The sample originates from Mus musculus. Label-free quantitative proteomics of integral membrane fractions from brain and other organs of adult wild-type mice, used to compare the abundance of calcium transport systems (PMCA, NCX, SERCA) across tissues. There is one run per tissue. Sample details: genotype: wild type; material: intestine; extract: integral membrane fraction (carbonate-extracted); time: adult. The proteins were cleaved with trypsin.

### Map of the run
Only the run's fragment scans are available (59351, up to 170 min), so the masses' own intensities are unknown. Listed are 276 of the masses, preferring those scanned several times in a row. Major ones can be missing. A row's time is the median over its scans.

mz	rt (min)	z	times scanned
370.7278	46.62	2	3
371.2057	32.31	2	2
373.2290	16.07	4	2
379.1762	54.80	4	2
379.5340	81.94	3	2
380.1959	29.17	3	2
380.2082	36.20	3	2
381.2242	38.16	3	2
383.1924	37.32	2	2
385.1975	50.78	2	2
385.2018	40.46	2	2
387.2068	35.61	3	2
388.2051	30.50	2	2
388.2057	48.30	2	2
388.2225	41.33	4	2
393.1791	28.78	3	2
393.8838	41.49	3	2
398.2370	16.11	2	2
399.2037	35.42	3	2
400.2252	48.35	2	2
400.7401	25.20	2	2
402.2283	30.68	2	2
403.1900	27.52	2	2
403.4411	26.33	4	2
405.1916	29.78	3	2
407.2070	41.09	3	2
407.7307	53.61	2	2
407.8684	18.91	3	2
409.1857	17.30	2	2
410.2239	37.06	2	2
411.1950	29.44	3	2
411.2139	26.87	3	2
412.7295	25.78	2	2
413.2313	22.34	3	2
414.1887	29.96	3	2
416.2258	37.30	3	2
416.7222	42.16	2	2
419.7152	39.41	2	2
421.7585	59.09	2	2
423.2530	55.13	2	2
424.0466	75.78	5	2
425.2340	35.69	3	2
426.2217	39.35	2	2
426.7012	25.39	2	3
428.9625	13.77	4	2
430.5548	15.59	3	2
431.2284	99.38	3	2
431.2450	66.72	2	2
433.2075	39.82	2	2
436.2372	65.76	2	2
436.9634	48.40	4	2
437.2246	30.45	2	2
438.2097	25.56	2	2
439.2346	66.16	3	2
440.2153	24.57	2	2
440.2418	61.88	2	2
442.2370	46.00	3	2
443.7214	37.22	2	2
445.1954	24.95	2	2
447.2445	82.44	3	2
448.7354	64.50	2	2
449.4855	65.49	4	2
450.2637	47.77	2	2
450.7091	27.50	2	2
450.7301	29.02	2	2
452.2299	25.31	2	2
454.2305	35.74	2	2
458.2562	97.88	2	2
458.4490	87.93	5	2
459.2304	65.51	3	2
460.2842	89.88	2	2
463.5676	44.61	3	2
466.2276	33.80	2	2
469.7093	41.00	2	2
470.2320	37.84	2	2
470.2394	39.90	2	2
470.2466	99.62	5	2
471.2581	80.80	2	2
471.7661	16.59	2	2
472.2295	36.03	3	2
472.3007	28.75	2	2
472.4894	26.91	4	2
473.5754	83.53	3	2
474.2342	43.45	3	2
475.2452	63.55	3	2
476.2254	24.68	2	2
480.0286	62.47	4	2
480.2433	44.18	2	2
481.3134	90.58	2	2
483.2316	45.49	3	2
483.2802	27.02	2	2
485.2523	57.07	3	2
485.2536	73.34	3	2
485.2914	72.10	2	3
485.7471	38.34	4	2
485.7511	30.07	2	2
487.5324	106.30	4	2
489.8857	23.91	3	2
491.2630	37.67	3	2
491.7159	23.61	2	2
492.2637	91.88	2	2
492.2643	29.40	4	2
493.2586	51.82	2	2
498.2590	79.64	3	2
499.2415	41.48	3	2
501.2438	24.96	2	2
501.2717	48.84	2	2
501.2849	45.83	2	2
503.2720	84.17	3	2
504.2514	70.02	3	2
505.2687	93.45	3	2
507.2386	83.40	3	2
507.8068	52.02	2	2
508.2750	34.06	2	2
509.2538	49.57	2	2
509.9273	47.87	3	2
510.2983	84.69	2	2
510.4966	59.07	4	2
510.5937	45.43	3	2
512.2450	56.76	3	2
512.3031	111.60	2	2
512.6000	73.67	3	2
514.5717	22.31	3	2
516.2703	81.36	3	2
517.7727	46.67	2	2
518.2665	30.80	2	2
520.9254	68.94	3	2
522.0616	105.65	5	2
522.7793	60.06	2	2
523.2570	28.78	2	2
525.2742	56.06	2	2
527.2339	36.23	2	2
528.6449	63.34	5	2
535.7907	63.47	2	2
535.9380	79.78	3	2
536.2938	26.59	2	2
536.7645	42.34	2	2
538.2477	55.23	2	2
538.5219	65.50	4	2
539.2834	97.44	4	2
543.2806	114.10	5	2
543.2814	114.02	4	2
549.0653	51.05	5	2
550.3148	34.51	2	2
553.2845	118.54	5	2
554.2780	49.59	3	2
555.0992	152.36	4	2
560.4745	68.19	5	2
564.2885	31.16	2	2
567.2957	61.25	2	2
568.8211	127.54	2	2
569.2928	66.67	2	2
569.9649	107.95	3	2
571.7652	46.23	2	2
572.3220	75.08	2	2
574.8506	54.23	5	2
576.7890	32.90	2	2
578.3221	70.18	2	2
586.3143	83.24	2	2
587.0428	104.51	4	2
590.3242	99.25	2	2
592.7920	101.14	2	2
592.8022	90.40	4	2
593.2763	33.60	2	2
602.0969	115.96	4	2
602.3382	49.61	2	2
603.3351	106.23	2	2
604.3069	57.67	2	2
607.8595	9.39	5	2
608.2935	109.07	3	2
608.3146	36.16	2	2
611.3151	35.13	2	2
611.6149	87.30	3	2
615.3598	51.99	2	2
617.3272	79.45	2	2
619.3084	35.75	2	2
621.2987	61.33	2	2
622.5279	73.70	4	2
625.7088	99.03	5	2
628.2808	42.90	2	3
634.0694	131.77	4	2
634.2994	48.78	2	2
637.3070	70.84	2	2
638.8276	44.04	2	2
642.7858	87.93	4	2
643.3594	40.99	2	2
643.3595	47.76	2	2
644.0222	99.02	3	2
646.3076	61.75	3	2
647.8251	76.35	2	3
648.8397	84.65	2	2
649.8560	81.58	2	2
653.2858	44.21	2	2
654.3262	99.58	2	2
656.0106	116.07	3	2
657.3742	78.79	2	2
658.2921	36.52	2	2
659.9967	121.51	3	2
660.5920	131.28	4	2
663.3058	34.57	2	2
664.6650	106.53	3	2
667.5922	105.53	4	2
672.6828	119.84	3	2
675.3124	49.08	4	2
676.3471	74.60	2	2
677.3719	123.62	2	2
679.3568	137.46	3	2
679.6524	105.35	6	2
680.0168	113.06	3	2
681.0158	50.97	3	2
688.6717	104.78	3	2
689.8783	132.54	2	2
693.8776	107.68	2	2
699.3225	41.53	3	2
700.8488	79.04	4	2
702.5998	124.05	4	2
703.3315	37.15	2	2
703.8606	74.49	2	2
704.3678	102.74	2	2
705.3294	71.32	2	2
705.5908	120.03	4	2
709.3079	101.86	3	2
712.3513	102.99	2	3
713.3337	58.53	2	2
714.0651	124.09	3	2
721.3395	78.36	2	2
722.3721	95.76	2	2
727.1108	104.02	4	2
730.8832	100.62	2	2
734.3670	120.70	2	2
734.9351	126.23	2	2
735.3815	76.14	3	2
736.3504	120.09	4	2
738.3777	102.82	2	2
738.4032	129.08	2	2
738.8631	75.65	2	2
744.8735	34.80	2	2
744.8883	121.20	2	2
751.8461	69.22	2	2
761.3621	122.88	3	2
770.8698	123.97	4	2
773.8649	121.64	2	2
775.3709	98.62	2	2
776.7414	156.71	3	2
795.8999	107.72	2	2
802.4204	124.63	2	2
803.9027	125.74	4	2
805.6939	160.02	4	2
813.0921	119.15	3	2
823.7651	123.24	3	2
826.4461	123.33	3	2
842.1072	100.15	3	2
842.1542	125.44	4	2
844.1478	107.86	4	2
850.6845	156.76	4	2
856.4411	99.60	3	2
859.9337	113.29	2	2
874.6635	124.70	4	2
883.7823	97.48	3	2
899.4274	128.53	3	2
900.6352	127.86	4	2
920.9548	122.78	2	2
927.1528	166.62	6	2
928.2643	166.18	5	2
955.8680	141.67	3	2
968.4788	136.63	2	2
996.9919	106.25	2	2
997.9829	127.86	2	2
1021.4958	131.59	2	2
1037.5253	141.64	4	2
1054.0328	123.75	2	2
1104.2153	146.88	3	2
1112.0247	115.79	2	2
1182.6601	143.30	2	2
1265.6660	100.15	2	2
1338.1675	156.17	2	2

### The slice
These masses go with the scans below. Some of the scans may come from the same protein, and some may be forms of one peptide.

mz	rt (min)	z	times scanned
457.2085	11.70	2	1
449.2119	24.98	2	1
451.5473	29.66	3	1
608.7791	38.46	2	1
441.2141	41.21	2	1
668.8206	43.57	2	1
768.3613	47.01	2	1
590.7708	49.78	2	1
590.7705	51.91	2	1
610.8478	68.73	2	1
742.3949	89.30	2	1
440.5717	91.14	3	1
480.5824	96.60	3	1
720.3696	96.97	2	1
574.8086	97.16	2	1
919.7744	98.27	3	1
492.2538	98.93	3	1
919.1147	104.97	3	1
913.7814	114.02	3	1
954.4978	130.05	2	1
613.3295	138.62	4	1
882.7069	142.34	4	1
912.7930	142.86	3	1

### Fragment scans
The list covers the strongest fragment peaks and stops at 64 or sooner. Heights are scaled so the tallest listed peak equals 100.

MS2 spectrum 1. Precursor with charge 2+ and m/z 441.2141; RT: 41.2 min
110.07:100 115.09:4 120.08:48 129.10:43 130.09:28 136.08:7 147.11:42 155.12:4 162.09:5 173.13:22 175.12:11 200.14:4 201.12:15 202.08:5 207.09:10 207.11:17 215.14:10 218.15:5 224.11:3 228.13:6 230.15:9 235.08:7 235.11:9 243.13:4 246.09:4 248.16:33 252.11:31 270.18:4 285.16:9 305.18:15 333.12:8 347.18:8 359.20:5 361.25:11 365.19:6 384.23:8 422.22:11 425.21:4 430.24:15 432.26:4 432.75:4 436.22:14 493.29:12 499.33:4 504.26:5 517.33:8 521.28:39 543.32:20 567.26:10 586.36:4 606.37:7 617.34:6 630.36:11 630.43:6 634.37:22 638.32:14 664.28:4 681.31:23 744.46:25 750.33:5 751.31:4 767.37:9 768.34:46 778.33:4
Assignment: LSNMMSAK
Est. probability: 0.99
Runners-up: none close
Source protein: Sphingosine-1-phosphate lyase 1 (Sgpl1, Q8R0X7)
Annotated peaks:
129.10	y1-H2O
130.09	y1-NH3
147.11	y1
173.13	a2
200.14	y2-H2O
201.12	b2
218.15	y2
305.18	y3
333.12	int SNM
436.22	y4
567.26	y5
664.28	b6
681.31	y6
750.33	y7-H2O
751.31	y7-NH3
768.34	y7
Apparently also in the isolation window: HNLGVLTK (2+, m/z 441.26): y2 248.16, b2 252.11, y3 361.25, b3 365.19, b4 422.22, y5 517.33, b5 521.28, b6 634.37, y7 744.46

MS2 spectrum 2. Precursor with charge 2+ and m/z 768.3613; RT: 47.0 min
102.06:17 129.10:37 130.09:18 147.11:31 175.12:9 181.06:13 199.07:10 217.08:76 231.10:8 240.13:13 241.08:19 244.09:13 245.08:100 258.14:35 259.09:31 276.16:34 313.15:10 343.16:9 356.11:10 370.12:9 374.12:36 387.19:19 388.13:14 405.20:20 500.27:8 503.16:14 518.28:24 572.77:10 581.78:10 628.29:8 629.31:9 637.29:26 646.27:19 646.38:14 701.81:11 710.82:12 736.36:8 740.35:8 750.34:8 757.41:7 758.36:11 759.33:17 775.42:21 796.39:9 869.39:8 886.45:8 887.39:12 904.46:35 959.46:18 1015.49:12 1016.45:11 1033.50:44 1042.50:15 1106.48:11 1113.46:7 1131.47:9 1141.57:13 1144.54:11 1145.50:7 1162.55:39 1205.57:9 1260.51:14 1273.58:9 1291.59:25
Assignment: GSSVVM[+15.9949]YSNEKYR
Est. probability: 0.90
Runners-up: none close
Source protein: Sphingosine-1-phosphate lyase 1 (Sgpl1, Q8R0X7)
Annotated peaks:
102.06	imm E
175.12	y1
313.15	b4-H2O
736.36	precursor-CH4SO²⁺
796.39	y6
959.46	y7
1042.50	y8-CH4SO
1106.48	y8
1141.57	y9-CH4SO
1205.57	y9
Apparently also in the isolation window: DEEEEEEKLEEK (2+, m/z 768.33): y1 147.11, b2 245.08, y2 276.16, b3 374.12, y3 405.20, b4 503.16, y4 518.28, y6 775.42, y7 904.46, y8 1033.50, b9 1131.47, y9 1162.55, b10 1260.51, y10 1291.59

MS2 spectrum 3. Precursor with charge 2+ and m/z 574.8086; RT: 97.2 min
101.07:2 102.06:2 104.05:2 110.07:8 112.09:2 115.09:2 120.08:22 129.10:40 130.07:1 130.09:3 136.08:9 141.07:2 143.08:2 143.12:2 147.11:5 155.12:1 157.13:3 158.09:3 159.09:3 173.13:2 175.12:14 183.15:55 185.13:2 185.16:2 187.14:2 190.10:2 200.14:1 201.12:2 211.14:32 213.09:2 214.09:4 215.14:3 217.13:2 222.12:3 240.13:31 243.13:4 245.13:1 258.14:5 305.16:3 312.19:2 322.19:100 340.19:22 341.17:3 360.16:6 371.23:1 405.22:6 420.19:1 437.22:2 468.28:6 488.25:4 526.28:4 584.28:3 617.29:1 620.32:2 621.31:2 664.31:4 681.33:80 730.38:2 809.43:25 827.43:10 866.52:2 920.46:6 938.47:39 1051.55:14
Assignment: PLEKPFDFR
Est. probability: 0.99
Runners-up: none close
Source protein: Sphingosine-1-phosphate lyase 1 (Sgpl1, Q8R0X7)
Annotated peaks:
102.06	imm E
112.09	imm R-NH3
120.08	imm F
158.09	y1-NH3
175.12	y1
183.15	a2
211.14	b2
215.14	int LE-CO
217.13	int PF-CO
240.13	int EK-H2O
243.13	int LE
245.13	int PF
258.14	int EK
305.16	y2-NH3
312.19	a3
322.19	y2
340.19	b3
341.17	y5²⁺
360.16	int PFD
371.23	int LEK
405.22	y6²⁺
420.19	y3-NH3
437.22	y3
468.28	b4
488.25	int KPFD
526.28	y8²⁺
584.28	y4
664.31	y5-NH3
681.33	y5
809.43	y6
827.43	b7
920.46	y7-H2O
938.47	y7
1051.55	y8

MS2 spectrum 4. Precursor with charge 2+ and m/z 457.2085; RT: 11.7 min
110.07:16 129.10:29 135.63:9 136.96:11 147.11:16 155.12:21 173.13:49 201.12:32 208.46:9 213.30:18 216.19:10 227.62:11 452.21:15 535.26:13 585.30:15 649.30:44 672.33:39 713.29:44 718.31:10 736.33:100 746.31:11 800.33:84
Relative to scan 1, this peptide measures about 31.99 Da heavier. Recurring here: that scan's b2 and y1. Shifted by that mass: that scan's y6 to 713.29, y7 to 800.33.
Assignment: LSNM[+15.9949]M[+15.9949]SAK
Est. probability: 0.99
Runners-up: none close
Source protein: Sphingosine-1-phosphate lyase 1 (Sgpl1, Q8R0X7)
Annotated peaks:
129.10	y1-H2O
147.11	y1
173.13	a2
201.12	b2
452.21	y4
535.26	y5-CH4SO
649.30	y6-CH4SO
713.29	y6
736.33	y7-CH4SO
800.33	y7

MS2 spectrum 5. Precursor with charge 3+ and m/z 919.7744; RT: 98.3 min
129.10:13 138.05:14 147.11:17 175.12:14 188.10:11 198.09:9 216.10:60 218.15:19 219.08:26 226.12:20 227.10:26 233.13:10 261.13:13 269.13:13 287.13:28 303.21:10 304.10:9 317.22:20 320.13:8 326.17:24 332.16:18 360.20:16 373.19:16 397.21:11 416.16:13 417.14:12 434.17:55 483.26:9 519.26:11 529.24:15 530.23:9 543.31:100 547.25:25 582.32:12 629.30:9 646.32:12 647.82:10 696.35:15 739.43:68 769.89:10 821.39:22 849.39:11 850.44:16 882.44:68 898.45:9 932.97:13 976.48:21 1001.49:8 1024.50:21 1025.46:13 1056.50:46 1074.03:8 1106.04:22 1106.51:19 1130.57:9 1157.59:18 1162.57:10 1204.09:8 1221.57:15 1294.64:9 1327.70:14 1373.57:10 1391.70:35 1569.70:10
Assignment: NTAM[+15.9949]LVC[+57.0215]STPQFPHGVM[+15.9949]DPVPEVAK
Est. probability: 0.99
Runners-up: none close
Source protein: Sphingosine-1-phosphate lyase 1 (Sgpl1, Q8R0X7)
Annotated peaks:
129.10	y1-H2O
147.11	y1
188.10	a2
198.09	b2-H2O
216.10	b2
218.15	y2
219.08	int AM[+15.9949]
226.12	int PQ
227.10	int PE
233.13	int M[+15.9949]L-CO
261.13	int M[+15.9949]L
269.13	b3-H2O
287.13	b3
317.22	y3
320.13	int TAM[+15.9949]
326.17	int VPE
332.16	int AM[+15.9949]L
360.20	int M[+15.9949]LV
373.19	int LVC[+57.0215]
397.21	int PEVA
416.16	b4-H2O
434.17	b4
483.26	b5-CH4SO
519.26	a5
529.24	b5-H2O
543.31	y5
547.25	b5
582.32	b6-CH4SO
629.30	b6-NH3
646.32	b6
647.82	y12²⁺
696.35	y13²⁺
739.43	y7
769.89	y14²⁺
850.44	y16-CH4SO²⁺
882.44	y16²⁺
932.97	y17²⁺
976.48	y18²⁺
1001.49	y9
1024.50	y19-CH4SO²⁺
1056.50	y19²⁺
1074.03	y20-CH4SO²⁺
1106.04	y20²⁺
1130.57	y21-CH4SO²⁺
1157.59	y11
1162.57	y21²⁺
1294.64	y12
1327.70	y13-CH4SO
1391.70	y13

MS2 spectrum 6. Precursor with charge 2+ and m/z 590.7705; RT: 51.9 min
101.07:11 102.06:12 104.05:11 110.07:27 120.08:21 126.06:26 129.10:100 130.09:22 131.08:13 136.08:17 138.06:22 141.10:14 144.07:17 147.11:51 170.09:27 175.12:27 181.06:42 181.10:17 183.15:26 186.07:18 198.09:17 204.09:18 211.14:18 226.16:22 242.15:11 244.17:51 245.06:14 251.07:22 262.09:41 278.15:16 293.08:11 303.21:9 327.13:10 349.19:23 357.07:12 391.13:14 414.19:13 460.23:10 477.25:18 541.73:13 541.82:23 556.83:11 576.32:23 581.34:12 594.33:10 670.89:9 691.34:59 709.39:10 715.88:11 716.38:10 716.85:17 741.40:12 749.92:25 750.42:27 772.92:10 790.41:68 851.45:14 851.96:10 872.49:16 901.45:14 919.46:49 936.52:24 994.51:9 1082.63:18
Assignment: NM[+15.9949]EVDVQAMK
Est. probability: 0.99
Runners-up: none close
Source protein: Sphingosine-1-phosphate lyase 1 (Sgpl1, Q8R0X7)
Annotated peaks:
101.07	imm Q
102.06	imm E
104.05	imm M
129.10	y1-H2O
130.09	y1-NH3
147.11	y1
198.09	b2-CH4SO
245.06	b2-NH3
262.09	b2
278.15	y2
327.13	b3-CH4SO
349.19	y3
391.13	b3
460.23	y8²⁺
477.25	y4
576.32	y5
691.34	y6
790.41	y7
901.45	y8-H2O
919.46	y8

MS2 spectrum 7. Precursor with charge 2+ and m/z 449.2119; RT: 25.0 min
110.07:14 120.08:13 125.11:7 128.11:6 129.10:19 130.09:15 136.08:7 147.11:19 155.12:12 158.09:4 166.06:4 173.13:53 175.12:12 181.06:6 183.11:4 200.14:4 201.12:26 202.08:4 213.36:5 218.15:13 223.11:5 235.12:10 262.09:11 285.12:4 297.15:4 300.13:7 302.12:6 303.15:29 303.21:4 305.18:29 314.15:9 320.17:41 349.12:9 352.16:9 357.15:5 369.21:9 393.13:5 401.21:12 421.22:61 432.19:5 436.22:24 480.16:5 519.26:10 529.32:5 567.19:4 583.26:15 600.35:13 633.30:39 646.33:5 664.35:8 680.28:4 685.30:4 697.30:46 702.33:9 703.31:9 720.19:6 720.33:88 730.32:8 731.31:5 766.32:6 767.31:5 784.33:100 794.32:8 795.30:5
Compared with scan 4, this peptide measures about 15.99 Da lighter. The peaks in common include scan 4's b2 and y1. Shifted by that mass: that scan's y4 to 436.22, y6 to 697.30, y7 to 784.33.
Assignment: LSNM[+15.9949]MSAK
Est. probability: 0.95
Runners-up: none close
Source protein: Sphingosine-1-phosphate lyase 1 (Sgpl1, Q8R0X7)
Annotated peaks:
129.10	y1-H2O
130.09	y1-NH3
147.11	y1
173.13	a2
183.11	b2-H2O
200.14	y2-H2O
201.12	b2
218.15	y2
297.15	b3-H2O
305.18	y3
349.12	int SNM[+15.9949]
393.13	int NM[+15.9949]M
436.22	y4
519.26	y5-CH4SO
583.26	y5
633.30	y6-CH4SO
680.28	b6
697.30	y6
720.33	y7-CH4SO
766.32	y7-H2O
784.33	y7

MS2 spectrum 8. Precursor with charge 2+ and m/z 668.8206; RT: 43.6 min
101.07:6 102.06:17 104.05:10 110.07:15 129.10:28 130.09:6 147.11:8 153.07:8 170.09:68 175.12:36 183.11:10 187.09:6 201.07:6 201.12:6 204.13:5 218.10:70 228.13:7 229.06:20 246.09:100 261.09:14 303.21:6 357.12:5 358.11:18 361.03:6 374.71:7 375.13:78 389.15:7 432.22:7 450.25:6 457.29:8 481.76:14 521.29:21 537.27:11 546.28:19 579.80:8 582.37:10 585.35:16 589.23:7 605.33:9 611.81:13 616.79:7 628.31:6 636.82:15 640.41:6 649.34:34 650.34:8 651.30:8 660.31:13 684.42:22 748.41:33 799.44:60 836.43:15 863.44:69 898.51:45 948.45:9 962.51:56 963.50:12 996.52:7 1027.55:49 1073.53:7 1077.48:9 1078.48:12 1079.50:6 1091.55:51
Assignment: NMEVDVQAM[+15.9949]KR
Est. probability: 0.99
Runners-up: none close
Source protein: Sphingosine-1-phosphate lyase 1 (Sgpl1, Q8R0X7)
Annotated peaks:
101.07	imm Q
102.06	imm E
104.05	imm M
175.12	y1
218.10	a2
228.13	int VQ
229.06	b2-NH3
246.09	b2
261.09	int ME
303.21	y2
357.12	b3-H2O
358.11	b3-NH3
374.71	y6²⁺
375.13	b3
432.22	y7²⁺
450.25	y3
457.29	y4-CH4SO
481.76	y8²⁺
521.29	y4
537.27	y9-H2O²⁺
546.28	y9²⁺
585.35	y5-CH4SO
589.23	b5
636.82	precursor-CH4SO²⁺
649.34	y5
660.31	precursor-NH3²⁺
684.42	y6-CH4SO
748.41	y6
799.44	y7-CH4SO
863.44	y7
898.51	y8-CH4SO
962.51	y8
1027.55	y9-CH4SO
1073.53	y9-H2O
1091.55	y9

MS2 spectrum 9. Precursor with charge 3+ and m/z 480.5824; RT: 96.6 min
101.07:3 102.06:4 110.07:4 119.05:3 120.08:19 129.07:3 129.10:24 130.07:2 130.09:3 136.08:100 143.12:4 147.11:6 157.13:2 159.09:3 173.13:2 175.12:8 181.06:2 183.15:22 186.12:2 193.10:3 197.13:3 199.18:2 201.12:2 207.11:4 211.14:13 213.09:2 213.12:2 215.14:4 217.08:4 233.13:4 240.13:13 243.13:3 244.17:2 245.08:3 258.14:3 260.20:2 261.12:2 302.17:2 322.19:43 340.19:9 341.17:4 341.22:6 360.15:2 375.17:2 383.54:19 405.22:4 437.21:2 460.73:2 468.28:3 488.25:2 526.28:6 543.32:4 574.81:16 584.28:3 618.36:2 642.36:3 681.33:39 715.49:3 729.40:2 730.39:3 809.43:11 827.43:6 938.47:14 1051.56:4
Compared with scan 3, this peptide measures about 291.12 Da heavier. The peaks in common include that scan's y4, y5, y5²⁺, y6, y6²⁺, y7, y8 and y8²⁺.
Assignment: AGYPLEKPFDFR
Est. probability: 0.99
Runners-up: none close
Source protein: Sphingosine-1-phosphate lyase 1 (Sgpl1, Q8R0X7)
Annotated peaks:
101.07	a2
102.06	imm E
120.08	imm F
129.07	b2
136.08	imm Y
175.12	y1
183.15	int PL-CO
211.14	int PL
215.14	int LE-CO
233.13	int YP-CO
240.13	int EK-H2O
243.13	int LE
258.14	int EK
261.12	int YP
322.19	y2
340.19	int PLE
341.17	y5²⁺
360.15	int PFD
383.54	y9³⁺
405.22	y6²⁺
437.21	y3
460.73	y7-H2O²⁺
468.28	int PLEK
526.28	y8²⁺
574.81	y9²⁺
584.28	y4
681.33	y5
809.43	y6
938.47	y7
1051.56	y8

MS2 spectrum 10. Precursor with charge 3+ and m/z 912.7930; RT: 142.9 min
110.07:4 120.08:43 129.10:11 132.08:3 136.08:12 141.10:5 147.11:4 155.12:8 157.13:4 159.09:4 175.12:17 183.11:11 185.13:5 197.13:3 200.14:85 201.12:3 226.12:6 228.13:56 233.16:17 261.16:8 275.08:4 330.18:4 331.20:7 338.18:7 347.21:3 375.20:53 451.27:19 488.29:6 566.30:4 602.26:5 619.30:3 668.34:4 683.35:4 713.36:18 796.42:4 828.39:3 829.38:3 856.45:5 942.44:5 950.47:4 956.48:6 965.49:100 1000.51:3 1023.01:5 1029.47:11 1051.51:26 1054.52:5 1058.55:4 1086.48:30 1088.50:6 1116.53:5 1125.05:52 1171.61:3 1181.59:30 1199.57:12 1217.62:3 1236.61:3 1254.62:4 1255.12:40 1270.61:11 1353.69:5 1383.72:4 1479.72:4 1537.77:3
Assignment: NIFIFGDPQLSVIALGSNDFDIYR and a sodium ion in place of a proton (+21.982 Da), position not fixed by the fragments
Est. probability: 0.90
Runners-up: none close
Source protein: Sphingosine-1-phosphate lyase 1 (Sgpl1, Q8R0X7)
Annotated peaks:
120.08	imm F
136.08	imm Y
157.13	int IA-CO
175.12	y1
183.11	int LS-H2O
185.13	int IA
200.14	a2
201.12	int LS
226.12	int PQ
228.13	b2
233.16	int IF-CO
261.16	int IF
338.18	y2
347.21	a3
375.20	b3
451.27	y3
488.29	b4
566.30	y4
683.35	y12-H2O²⁺
713.36	y5
828.39	y6
829.38	b7
942.44	y7
1023.01	y18²⁺
1029.47	y8
1051.51	y19²⁺
1054.52	b9
1086.48	y9
1116.53	y20-NH3²⁺
1125.05	y20²⁺
1181.59	y21²⁺
1199.57	y10
1236.61	b11-H2O
1254.62	b11
1255.12	y22²⁺
1270.61	y11
1353.69	b12
1383.72	y12

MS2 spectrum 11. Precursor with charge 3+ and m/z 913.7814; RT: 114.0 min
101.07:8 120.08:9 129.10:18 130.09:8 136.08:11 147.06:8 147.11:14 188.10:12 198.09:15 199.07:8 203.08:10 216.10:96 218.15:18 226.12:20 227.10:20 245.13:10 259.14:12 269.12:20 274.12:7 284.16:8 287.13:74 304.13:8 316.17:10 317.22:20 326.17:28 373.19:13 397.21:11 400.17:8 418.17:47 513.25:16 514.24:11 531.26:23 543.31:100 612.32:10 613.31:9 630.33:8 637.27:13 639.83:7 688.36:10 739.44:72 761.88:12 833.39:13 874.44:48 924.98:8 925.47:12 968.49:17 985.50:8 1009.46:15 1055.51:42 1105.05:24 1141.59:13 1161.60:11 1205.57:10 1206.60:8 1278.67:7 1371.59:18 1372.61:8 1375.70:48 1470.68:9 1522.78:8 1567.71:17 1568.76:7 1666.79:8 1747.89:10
Compared with scan 5, the neutral mass is about 17.98 Da lighter. Shared peaks include scan 5's b2, b3, y1, y2, y3, y5 and y7.
Assignment: NTAMLVC[+71.0371]STPQFPHGVMDPVPEVAK
Est. probability: 0.75
Runners-up: none close
Source protein: Sphingosine-1-phosphate lyase 1 (Sgpl1, Q8R0X7), if the peptide is right
Annotated peaks:
101.07	imm Q
120.08	imm F
129.10	y1-H2O
130.09	y1-NH3
147.11	y1
188.10	a2
198.09	b2-H2O
199.07	b2-NH3
203.08	int AM
216.10	b2
218.15	y2
226.12	int PQ
227.10	int PE
245.13	int ML
259.14	a3
269.12	b3-H2O
274.12	int VC[+71.0371]
287.13	b3
304.13	int TAM
316.17	int AML
317.22	y3
326.17	int VPE
373.19	int PQF
397.21	int PEVA
400.17	b4-H2O
418.17	b4
513.25	b5-H2O
514.24	b5-NH3
531.26	b5
543.31	y5
612.32	b6-H2O
613.31	b6-NH3
630.33	b6
637.27	int PHGVMD
639.83	y12²⁺
688.36	y13²⁺
739.44	y7
761.88	y14²⁺
874.44	y16²⁺
924.98	y17²⁺
925.47	y17²⁺ M+1
968.49	y18²⁺
985.50	y9
1055.51	y19²⁺
1105.05	y20²⁺
1141.59	y11
1161.60	y21²⁺
1375.70	y13
1522.78	y14
1747.89	y16

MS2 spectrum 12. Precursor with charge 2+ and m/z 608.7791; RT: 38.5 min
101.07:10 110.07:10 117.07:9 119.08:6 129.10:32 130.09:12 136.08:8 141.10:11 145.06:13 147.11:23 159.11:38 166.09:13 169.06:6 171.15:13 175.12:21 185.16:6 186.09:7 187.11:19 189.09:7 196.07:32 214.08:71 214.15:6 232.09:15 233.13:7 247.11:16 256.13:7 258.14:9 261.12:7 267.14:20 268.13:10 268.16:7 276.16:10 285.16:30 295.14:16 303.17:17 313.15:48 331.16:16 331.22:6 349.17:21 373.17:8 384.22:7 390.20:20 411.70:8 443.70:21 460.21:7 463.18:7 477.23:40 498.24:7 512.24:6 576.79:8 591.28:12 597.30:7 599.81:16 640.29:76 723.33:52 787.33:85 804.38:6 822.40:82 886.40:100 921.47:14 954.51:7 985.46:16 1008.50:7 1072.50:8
Against scan 2, the neutral mass is about 319.16 Da lighter. Shifted by that mass: that scan's y6 to 477.23 (y4 here), y7 to 640.29 (y5 here), y8 to 787.33 (y6 here), y9 to 886.40 (y7 here).
Assignment: GSSVVM[+15.9949]YSNEK
Est. probability: 0.99
Runners-up: none close
Source protein: Sphingosine-1-phosphate lyase 1 (Sgpl1, Q8R0X7)
Annotated peaks:
117.07	a2
129.10	y1-H2O
130.09	y1-NH3
136.08	imm Y
145.06	b2
147.11	y1
159.11	int SV-CO
187.11	int SV
214.08	b3-H2O
232.09	b3
247.11	int VM[+15.9949]
258.14	y2-H2O
276.16	y2
303.17	a4
313.15	b4-H2O
331.16	b4
373.17	y3-NH3
390.20	y3
411.70	y7-CH4SO²⁺
443.70	y7²⁺
460.21	y4-NH3
477.23	y4
640.29	y5
723.33	y6-CH4SO
787.33	y6
822.40	y7-CH4SO
886.40	y7
921.47	y8-CH4SO
985.46	y8
1008.50	y9-CH4SO
1072.50	y9

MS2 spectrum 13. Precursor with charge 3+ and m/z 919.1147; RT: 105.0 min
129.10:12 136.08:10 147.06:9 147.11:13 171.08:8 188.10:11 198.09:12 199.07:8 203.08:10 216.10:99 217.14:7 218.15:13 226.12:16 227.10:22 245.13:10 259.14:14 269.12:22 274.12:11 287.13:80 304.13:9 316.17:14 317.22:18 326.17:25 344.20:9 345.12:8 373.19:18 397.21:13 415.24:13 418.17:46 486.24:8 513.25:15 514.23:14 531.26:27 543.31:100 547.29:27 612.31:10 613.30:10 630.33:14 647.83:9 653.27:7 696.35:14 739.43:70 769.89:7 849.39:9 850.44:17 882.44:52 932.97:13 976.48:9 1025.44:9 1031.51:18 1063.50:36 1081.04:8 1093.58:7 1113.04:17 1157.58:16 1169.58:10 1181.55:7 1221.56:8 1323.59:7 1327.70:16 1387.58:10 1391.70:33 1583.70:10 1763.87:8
Relative to scan 5, the neutral mass is about 1.98 Da lighter. Recurring here: that scan's y11, y12²⁺, y13, y13²⁺, y14²⁺, y16²⁺, y17²⁺ and y18²⁺.
Assignment: NTAMLVC[+71.0371]STPQFPHGVM[+15.9949]DPVPEVAK
Est. probability: 0.90
Runners-up: none close
Source protein: Sphingosine-1-phosphate lyase 1 (Sgpl1, Q8R0X7)
Annotated peaks:
129.10	y1-H2O
147.11	y1
188.10	a2
198.09	b2-H2O
199.07	b2-NH3
203.08	int AM
216.10	b2
217.14	int ML-CO
218.15	y2
226.12	int PQ
227.10	int PE
245.13	int ML
259.14	a3
269.12	b3-H2O
274.12	int VC[+71.0371]
287.13	b3
304.13	int TAM
316.17	int AML
317.22	y3
326.17	int VPE
344.20	int MLV
397.21	int PEVA
415.24	int AMLV
418.17	b4
513.25	b5-H2O
514.23	b5-NH3
531.26	b5
543.31	y5
612.31	b6-H2O
613.30	b6-NH3
630.33	b6
647.83	y12²⁺
653.27	int PHGVM[+15.9949]D
696.35	y13²⁺
739.43	y7
769.89	y14²⁺
850.44	y16-CH4SO²⁺
882.44	y16²⁺
932.97	y17²⁺
976.48	y18²⁺
1031.51	y19-CH4SO²⁺
1063.50	y19²⁺
1081.04	y20-CH4SO²⁺
1113.04	y20²⁺
1157.58	y11
1169.58	y21²⁺
1327.70	y13-CH4SO
1391.70	y13
1763.87	y16

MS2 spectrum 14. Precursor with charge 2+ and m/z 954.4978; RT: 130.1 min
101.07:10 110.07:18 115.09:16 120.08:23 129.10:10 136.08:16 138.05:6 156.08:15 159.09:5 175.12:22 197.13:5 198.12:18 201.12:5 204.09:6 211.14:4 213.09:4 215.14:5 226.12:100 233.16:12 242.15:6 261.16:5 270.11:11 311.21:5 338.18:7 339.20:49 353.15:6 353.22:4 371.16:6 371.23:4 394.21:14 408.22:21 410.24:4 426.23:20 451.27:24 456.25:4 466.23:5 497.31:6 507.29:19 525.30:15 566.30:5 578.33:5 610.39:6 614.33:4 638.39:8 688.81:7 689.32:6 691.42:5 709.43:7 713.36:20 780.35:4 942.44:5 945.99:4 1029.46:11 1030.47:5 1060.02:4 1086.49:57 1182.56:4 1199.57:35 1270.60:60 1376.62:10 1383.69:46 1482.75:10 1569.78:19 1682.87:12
Compared with scan 10, this peptide measures about 828.38 Da lighter. The peaks in common include scan 10's y2, y3, y5, y8, y9, y10, y11 and y12. Shifted by that mass: scan 10's b11 to 426.23 (b4 here).
Assignment: PQLSVIALGSNDFDIYR
Est. probability: 0.99
Runners-up: none close
Source protein: Sphingosine-1-phosphate lyase 1 (Sgpl1, Q8R0X7)
Annotated peaks:
101.07	imm Q
120.08	imm F
136.08	imm Y
175.12	y1
198.12	a2
201.12	int LS
226.12	b2
242.15	int QL
311.21	a3
338.18	y2
339.20	b3
408.22	b4-H2O
426.23	b4
451.27	y3
497.31	a5
507.29	b5-H2O
525.30	b5
610.39	a6
638.39	b6
691.42	b7-H2O
709.43	b7
713.36	y5
945.99	precursor-NH3²⁺
1029.46	y8
1086.49	y9
1199.57	y10
1270.60	y11
1383.69	y12
1482.75	y13
1569.78	y14
1682.87	y15

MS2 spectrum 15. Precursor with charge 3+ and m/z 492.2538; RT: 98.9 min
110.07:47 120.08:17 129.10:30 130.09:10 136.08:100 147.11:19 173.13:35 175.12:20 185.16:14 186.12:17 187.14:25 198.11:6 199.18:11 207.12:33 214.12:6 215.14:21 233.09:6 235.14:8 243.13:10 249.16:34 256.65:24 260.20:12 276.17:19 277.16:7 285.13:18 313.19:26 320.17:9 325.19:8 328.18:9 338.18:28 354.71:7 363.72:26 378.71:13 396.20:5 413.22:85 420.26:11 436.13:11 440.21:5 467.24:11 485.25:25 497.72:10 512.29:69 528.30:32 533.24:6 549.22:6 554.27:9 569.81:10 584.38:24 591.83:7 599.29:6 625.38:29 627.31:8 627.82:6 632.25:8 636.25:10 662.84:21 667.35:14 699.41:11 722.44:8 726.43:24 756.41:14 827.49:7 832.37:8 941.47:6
Assignment: SIHFC[+47.9847]ITLVHTR
Est. probability: 0.90
Runners-up: none close
Source protein: Sphingosine-1-phosphate lyase 1 (Sgpl1, Q8R0X7)
Annotated peaks:
110.07	imm H
120.08	imm F
173.13	a2
175.12	y1
187.14	int IT-CO
198.11	y3-H2O²⁺
207.12	y3²⁺
215.14	int IT
256.65	y4²⁺
276.17	y2
285.13	int HF
313.19	y5²⁺
320.17	b3-H2O
338.18	b3
354.71	y6-H2O²⁺
363.72	y6²⁺
396.20	y3-NH3
413.22	y3
420.26	y7²⁺
436.13	int HFC[+47.9847]
467.24	b4-H2O
485.25	b4
512.29	y4
625.38	y5
636.25	b5
726.43	y6
832.37	b7-H2O

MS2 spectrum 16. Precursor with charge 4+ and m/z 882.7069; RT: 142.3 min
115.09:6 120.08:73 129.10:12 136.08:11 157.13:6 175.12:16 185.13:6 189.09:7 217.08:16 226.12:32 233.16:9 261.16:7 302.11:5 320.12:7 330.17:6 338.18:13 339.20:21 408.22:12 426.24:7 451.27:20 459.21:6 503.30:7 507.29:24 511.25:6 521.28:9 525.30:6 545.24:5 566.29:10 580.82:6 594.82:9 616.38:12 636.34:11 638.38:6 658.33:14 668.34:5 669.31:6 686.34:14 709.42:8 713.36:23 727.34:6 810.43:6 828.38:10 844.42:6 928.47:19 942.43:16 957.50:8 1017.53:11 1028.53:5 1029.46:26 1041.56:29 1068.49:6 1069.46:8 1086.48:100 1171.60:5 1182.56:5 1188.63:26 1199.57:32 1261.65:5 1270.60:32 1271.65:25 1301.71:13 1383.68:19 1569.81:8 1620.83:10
Against scan 14, the neutral mass is about 1619.82 Da heavier. The peaks in common include that scan's y3, y5, y8, y9, y10, y11, y12 and y14.
Assignment: SELENIKNIFIFGDPQLSVIALGSNDFDIYR
Est. probability: 0.99
Runners-up: none close
Source protein: Sphingosine-1-phosphate lyase 1 (Sgpl1, Q8R0X7)
Annotated peaks:
120.08	imm F
136.08	imm Y
157.13	int IA-CO
175.12	y1
185.13	int IA
189.09	a2
217.08	b2
226.12	int PQ
233.16	int IF-CO
261.16	int IF
320.12	int FGD
330.17	b3
338.18	y2
339.20	int PQL
408.22	int FIF
426.24	int PQLS
451.27	y3
459.21	b4
503.30	int KNIF
521.28	b9²⁺
525.30	int PQLSV
566.29	y4
594.82	b10²⁺
669.31	b6-NH3
686.34	b6
713.36	y5
828.38	y6
928.47	b8
942.43	y7
1029.46	y8
1041.56	b9
1069.46	y9-NH3
1086.48	y9
1171.60	b10-NH3
1188.63	b10
1199.57	y10
1270.60	y11
1301.71	b11
1383.68	y12
1569.81	y14
1620.83	b14

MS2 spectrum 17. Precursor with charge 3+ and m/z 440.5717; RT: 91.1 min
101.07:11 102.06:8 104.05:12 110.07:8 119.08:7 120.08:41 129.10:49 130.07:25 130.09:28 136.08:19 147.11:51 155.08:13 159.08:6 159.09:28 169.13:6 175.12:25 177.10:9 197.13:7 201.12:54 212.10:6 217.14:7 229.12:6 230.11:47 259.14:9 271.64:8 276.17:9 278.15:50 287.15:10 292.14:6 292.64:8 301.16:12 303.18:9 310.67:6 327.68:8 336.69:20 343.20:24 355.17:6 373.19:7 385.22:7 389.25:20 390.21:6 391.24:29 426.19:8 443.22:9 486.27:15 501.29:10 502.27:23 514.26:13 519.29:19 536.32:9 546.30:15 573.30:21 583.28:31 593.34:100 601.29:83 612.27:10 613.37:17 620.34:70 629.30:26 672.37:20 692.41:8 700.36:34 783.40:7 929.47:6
Assignment: DIRESVTQIMK
Est. probability: 0.99
Runners-up: none close
Source protein: Sphingosine-1-phosphate lyase 1 (Sgpl1, Q8R0X7)
Annotated peaks:
101.07	imm Q
102.06	imm E
104.05	imm M
129.10	y1-H2O
130.09	y1-NH3
147.11	y1
201.12	a2
212.10	int TQ-H2O
229.12	b2
230.11	int TQ
278.15	y2
292.14	b5-H2O²⁺
310.67	y5²⁺
343.20	int TQI
385.22	b3
391.24	y3
486.27	a4
501.29	y4-H2O
502.27	y4-NH3
514.26	b4
519.29	y4
546.30	y9²⁺
573.30	a5
583.28	b5-H2O
601.29	b5
620.34	y5
672.37	a6
700.36	b6
783.40	b7-H2O
929.47	b8

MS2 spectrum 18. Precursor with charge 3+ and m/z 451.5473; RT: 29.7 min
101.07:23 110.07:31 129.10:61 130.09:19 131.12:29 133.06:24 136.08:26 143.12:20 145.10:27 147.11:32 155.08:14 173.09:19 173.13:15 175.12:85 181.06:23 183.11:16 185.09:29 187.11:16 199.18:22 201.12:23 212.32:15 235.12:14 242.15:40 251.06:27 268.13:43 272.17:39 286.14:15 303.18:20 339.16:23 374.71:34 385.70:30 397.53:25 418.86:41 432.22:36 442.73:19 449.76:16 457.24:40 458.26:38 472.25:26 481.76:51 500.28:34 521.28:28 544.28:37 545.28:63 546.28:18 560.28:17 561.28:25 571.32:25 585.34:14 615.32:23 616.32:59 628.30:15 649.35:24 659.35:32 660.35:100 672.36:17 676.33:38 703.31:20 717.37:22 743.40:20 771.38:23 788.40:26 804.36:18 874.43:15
Relative to scan 8, this peptide measures about 15.99 Da heavier. Shared peaks include scan 8's y1, y4, y5, y6²⁺, y7²⁺, y8²⁺ and y9²⁺.
Assignment: NM[+15.9949]EVDVQAM[+15.9949]KR
Est. probability: 0.90
Runners-up: none close
Source protein: Sphingosine-1-phosphate lyase 1 (Sgpl1, Q8R0X7)
Annotated peaks:
101.07	imm Q
175.12	y1
374.71	y6²⁺
432.22	y7²⁺
449.76	y8-CH4SO²⁺
481.76	y8²⁺
521.28	y4
546.28	y9²⁺
649.35	y5

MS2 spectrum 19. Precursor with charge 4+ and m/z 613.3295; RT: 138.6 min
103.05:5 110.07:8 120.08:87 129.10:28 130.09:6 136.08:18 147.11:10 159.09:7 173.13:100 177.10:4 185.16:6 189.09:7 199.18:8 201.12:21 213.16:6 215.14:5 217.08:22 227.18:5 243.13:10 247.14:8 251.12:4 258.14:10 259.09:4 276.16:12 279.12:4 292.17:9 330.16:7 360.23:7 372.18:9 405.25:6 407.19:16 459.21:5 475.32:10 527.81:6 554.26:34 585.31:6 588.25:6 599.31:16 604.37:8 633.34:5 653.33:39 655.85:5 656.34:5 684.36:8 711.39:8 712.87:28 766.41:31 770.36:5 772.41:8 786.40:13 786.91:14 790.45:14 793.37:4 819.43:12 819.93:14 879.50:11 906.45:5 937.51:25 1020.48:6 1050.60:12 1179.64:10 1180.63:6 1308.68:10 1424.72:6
Assignment: YKIPLHVDAC[+57.0215]LGGFLIVFMEK
Est. probability: 0.99
Runners-up: none close
Source protein: Sphingosine-1-phosphate lyase 1 (Sgpl1, Q8R0X7)
Annotated peaks:
110.07	imm H
120.08	imm F
129.10	y1-H2O
130.09	y1-NH3
136.08	imm Y
147.11	y1
185.16	int IV-CO
199.18	int LI-CO
213.16	int IV
227.18	int LI
247.14	int VF
251.12	int FM-CO
258.14	y2-H2O
276.16	y2
279.12	int FM
292.17	b2
360.23	int IVF
405.25	b3
407.19	y3
554.26	y4
599.31	b10²⁺
633.34	int PLHVDA
653.33	y5
655.85	b11²⁺
684.36	b12²⁺
712.87	b13²⁺
766.41	y6
786.40	b14²⁺
786.91	b14²⁺ M+1
879.50	y7

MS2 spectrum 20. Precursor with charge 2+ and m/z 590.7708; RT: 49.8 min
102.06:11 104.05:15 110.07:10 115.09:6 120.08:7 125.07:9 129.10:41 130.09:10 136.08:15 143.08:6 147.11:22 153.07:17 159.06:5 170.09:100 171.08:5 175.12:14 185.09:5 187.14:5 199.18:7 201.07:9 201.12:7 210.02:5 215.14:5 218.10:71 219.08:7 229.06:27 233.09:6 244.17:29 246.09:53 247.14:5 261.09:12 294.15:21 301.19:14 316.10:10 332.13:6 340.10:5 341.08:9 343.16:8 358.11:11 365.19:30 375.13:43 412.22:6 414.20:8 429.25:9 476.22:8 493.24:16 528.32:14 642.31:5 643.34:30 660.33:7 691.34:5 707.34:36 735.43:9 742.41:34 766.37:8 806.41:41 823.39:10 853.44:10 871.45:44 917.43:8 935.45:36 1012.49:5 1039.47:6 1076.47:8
Compared with scan 8, the neutral mass is about 156.10 Da lighter. Recurring here: that scan's b2 and b3. Moved by the same mass: that scan's y2 to 147.11 (y1 here), y3 to 294.15 (y2 here), y4 to 365.19 (y3 here), y5 to 493.24 (y4 here), y7 to 707.34 (y6 here).
Assignment: NMEVDVQAM[+15.9949]K
Est. probability: 0.99
Runners-up: none close
Source protein: Sphingosine-1-phosphate lyase 1 (Sgpl1, Q8R0X7)
Annotated peaks:
102.06	imm E
104.05	imm M
129.10	y1-H2O
130.09	y1-NH3
147.11	y1
218.10	a2
219.08	int AM[+15.9949]
229.06	b2-NH3
233.09	int ME-CO
246.09	b2
261.09	int ME
294.15	y2
301.19	y3-CH4SO
343.16	int DVQ
358.11	b3-NH3
365.19	y3
375.13	b3
414.20	int DVQA
429.25	y4-CH4SO
476.22	y4-NH3
493.24	y4
528.32	y5-CH4SO
643.34	y6-CH4SO
707.34	y6
742.41	y7-CH4SO
806.41	y7
871.45	y8-CH4SO
917.43	y8-H2O
935.45	y8

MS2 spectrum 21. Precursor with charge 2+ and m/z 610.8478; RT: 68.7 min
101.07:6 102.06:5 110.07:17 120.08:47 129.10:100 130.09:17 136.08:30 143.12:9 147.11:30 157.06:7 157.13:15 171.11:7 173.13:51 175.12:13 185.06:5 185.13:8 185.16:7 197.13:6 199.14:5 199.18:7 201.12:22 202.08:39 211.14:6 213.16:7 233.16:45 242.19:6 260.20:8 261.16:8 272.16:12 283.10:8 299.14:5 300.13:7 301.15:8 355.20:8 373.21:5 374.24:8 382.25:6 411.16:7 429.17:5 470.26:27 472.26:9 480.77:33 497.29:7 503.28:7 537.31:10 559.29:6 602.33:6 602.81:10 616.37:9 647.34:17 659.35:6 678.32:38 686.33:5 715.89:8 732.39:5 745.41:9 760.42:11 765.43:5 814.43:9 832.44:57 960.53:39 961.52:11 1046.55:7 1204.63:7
Assignment: FLKSELENIK
Est. probability: 0.99
Runners-up: none close
Source protein: Sphingosine-1-phosphate lyase 1 (Sgpl1, Q8R0X7)
Annotated peaks:
102.06	imm E
120.08	imm F
129.10	y1-H2O
130.09	y1-NH3
147.11	y1
233.16	a2
242.19	y2-H2O
260.20	y2
261.16	b2
373.21	y6²⁺
374.24	y3
470.26	int LENI
472.26	y8-NH3²⁺
480.77	y8²⁺
503.28	y4
537.31	y9²⁺
616.37	y5
745.41	y6
814.43	y7-H2O
832.44	y7
960.53	y8

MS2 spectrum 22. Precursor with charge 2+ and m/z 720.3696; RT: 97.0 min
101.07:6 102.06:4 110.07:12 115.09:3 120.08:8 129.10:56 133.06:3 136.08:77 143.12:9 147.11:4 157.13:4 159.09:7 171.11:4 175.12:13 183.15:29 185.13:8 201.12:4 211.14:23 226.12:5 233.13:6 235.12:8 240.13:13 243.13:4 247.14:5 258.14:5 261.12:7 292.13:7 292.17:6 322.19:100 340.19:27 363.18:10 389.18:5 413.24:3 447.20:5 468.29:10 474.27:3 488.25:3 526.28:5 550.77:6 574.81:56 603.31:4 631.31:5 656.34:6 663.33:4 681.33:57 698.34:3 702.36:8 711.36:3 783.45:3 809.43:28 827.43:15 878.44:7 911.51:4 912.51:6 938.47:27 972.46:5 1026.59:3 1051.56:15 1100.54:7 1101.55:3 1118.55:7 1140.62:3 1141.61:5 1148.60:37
The same neutral mass as scan 9, in a different charge state and at about the same time. The peaks in common include that scan's y1, y2, y5, y6, y7, y8, y8²⁺ and y9²⁺.
Assignment: AGYPLEKPFDFR
Est. probability: 0.99
Runners-up: none close
Source protein: Sphingosine-1-phosphate lyase 1 (Sgpl1, Q8R0X7)
Annotated peaks:
101.07	a2
102.06	imm E
120.08	imm F
136.08	imm Y
175.12	y1
183.15	int PL-CO
211.14	int PL
233.13	int YP-CO
240.13	int EK-H2O
243.13	int LE
258.14	int EK
261.12	int YP
292.13	b3
322.19	y2
340.19	int PLE
389.18	b4
488.25	int KPFD
526.28	y8²⁺
550.77	b10-H2O²⁺
574.81	y9²⁺
603.31	a6
631.31	b6
656.34	y10²⁺
663.33	y5-H2O
681.33	y5
711.36	precursor-H2O²⁺
809.43	y6
938.47	y7
1051.56	y8
1100.54	b10-H2O
1118.55	b10
1148.60	y9

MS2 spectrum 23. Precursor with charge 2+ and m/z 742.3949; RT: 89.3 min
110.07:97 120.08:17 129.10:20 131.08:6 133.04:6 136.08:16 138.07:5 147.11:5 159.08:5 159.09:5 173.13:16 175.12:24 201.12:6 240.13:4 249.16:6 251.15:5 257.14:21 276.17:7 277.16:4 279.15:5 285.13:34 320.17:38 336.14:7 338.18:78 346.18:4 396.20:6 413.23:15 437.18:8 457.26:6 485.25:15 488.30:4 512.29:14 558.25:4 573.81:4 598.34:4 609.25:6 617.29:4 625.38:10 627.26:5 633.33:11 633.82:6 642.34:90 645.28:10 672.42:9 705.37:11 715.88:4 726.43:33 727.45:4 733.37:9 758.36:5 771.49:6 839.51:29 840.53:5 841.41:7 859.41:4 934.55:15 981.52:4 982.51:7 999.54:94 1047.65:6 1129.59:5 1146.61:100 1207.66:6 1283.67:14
Relative to scan 15, this peptide measures about 9.04 Da heavier. Recurring here: that scan's b3, b4, y1, y2, y3, y4, y5 and y6. Moved by the same mass: scan 15's b5 to 645.28.
Assignment: SIHFC[+57.0215]ITLVHTR
Est. probability: 0.99
Runners-up: none close
Source protein: Sphingosine-1-phosphate lyase 1 (Sgpl1, Q8R0X7)
Annotated peaks:
110.07	imm H
120.08	imm F
133.04	imm C(cam)
173.13	a2
175.12	y1
201.12	b2
251.15	int IH
257.14	int HF-CO
276.17	y2
285.13	int HF
320.17	b3-H2O
338.18	b3
396.20	y3-NH3
413.23	y3
457.26	a4
485.25	b4
512.29	y4
558.25	int IHFC[+57.0215]
573.81	y9²⁺
625.38	y5
633.33	y10-H2O²⁺
633.82	y10-NH3²⁺
642.34	y10²⁺
645.28	b5
726.43	y6
758.36	b6
839.51	y7
841.41	b7-H2O
859.41	b7
982.51	y8-NH3
999.54	y8
1129.59	y9-NH3
1146.61	y9
1283.67	y10

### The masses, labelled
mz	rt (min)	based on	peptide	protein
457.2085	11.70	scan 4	LSNM[+15.9949]M[+15.9949]SAK	Sgpl1
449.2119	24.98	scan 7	LSNM[+15.9949]MSAK	Sgpl1
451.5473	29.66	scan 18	NM[+15.9949]EVDVQAM[+15.9949]KR	Sgpl1
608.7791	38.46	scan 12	GSSVVM[+15.9949]YSNEK	Sgpl1
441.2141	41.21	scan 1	LSNMMSAK	Sgpl1
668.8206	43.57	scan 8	NMEVDVQAM[+15.9949]KR	Sgpl1
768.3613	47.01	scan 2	GSSVVM[+15.9949]YSNEKYR	Sgpl1
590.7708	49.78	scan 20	NMEVDVQAM[+15.9949]K	Sgpl1
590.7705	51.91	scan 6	NM[+15.9949]EVDVQAMK	Sgpl1
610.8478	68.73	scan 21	FLKSELENIK	Sgpl1
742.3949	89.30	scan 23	SIHFC[+57.0215]ITLVHTR	Sgpl1
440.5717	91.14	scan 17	DIRESVTQIMK	Sgpl1
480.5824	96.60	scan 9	AGYPLEKPFDFR	Sgpl1
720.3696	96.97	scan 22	AGYPLEKPFDFR	Sgpl1
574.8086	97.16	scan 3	PLEKPFDFR	Sgpl1
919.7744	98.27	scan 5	NTAM[+15.9949]LVC[+57.0215]STPQFPHGVM[+15.9949]DPVPEVAK	Sgpl1
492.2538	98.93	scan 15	SIHFC[+47.9847]ITLVHTR	Sgpl1
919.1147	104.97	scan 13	NTAMLVC[+71.0371]STPQFPHGVM[+15.9949]DPVPEVAK	Sgpl1
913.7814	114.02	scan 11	NTAMLVC[+71.0371]STPQFPHGVMDPVPEVAK (uncertain)	Sgpl1, if the peptide is right
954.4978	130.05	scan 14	PQLSVIALGSNDFDIYR	Sgpl1
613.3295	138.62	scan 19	YKIPLHVDAC[+57.0215]LGGFLIVFMEK	Sgpl1
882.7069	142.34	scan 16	SELENIKNIFIFGDPQLSVIALGSNDFDIYR	Sgpl1
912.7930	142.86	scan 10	NIFIFGDPQLSVIALGSNDFDIYR plus a sodium ion in place of a proton (+21.982 Da), site not determined	Sgpl1

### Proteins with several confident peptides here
- Scans 1, 2, 3, 4, 5, 6, 7, 8, 9, 10, 12, 13, 14, 15, 16, 17, 18, 19, 20, 21, 22 and 23: 15 peptides of Sphingosine-1-phosphate lyase 1 (Sgpl1, Q8R0X7). These scans cover residues 264-274, 279-303, 308-340, 360-372, 429-470, 482-493 and 503-513 of its 568 residues. Scan 11 may belong here too.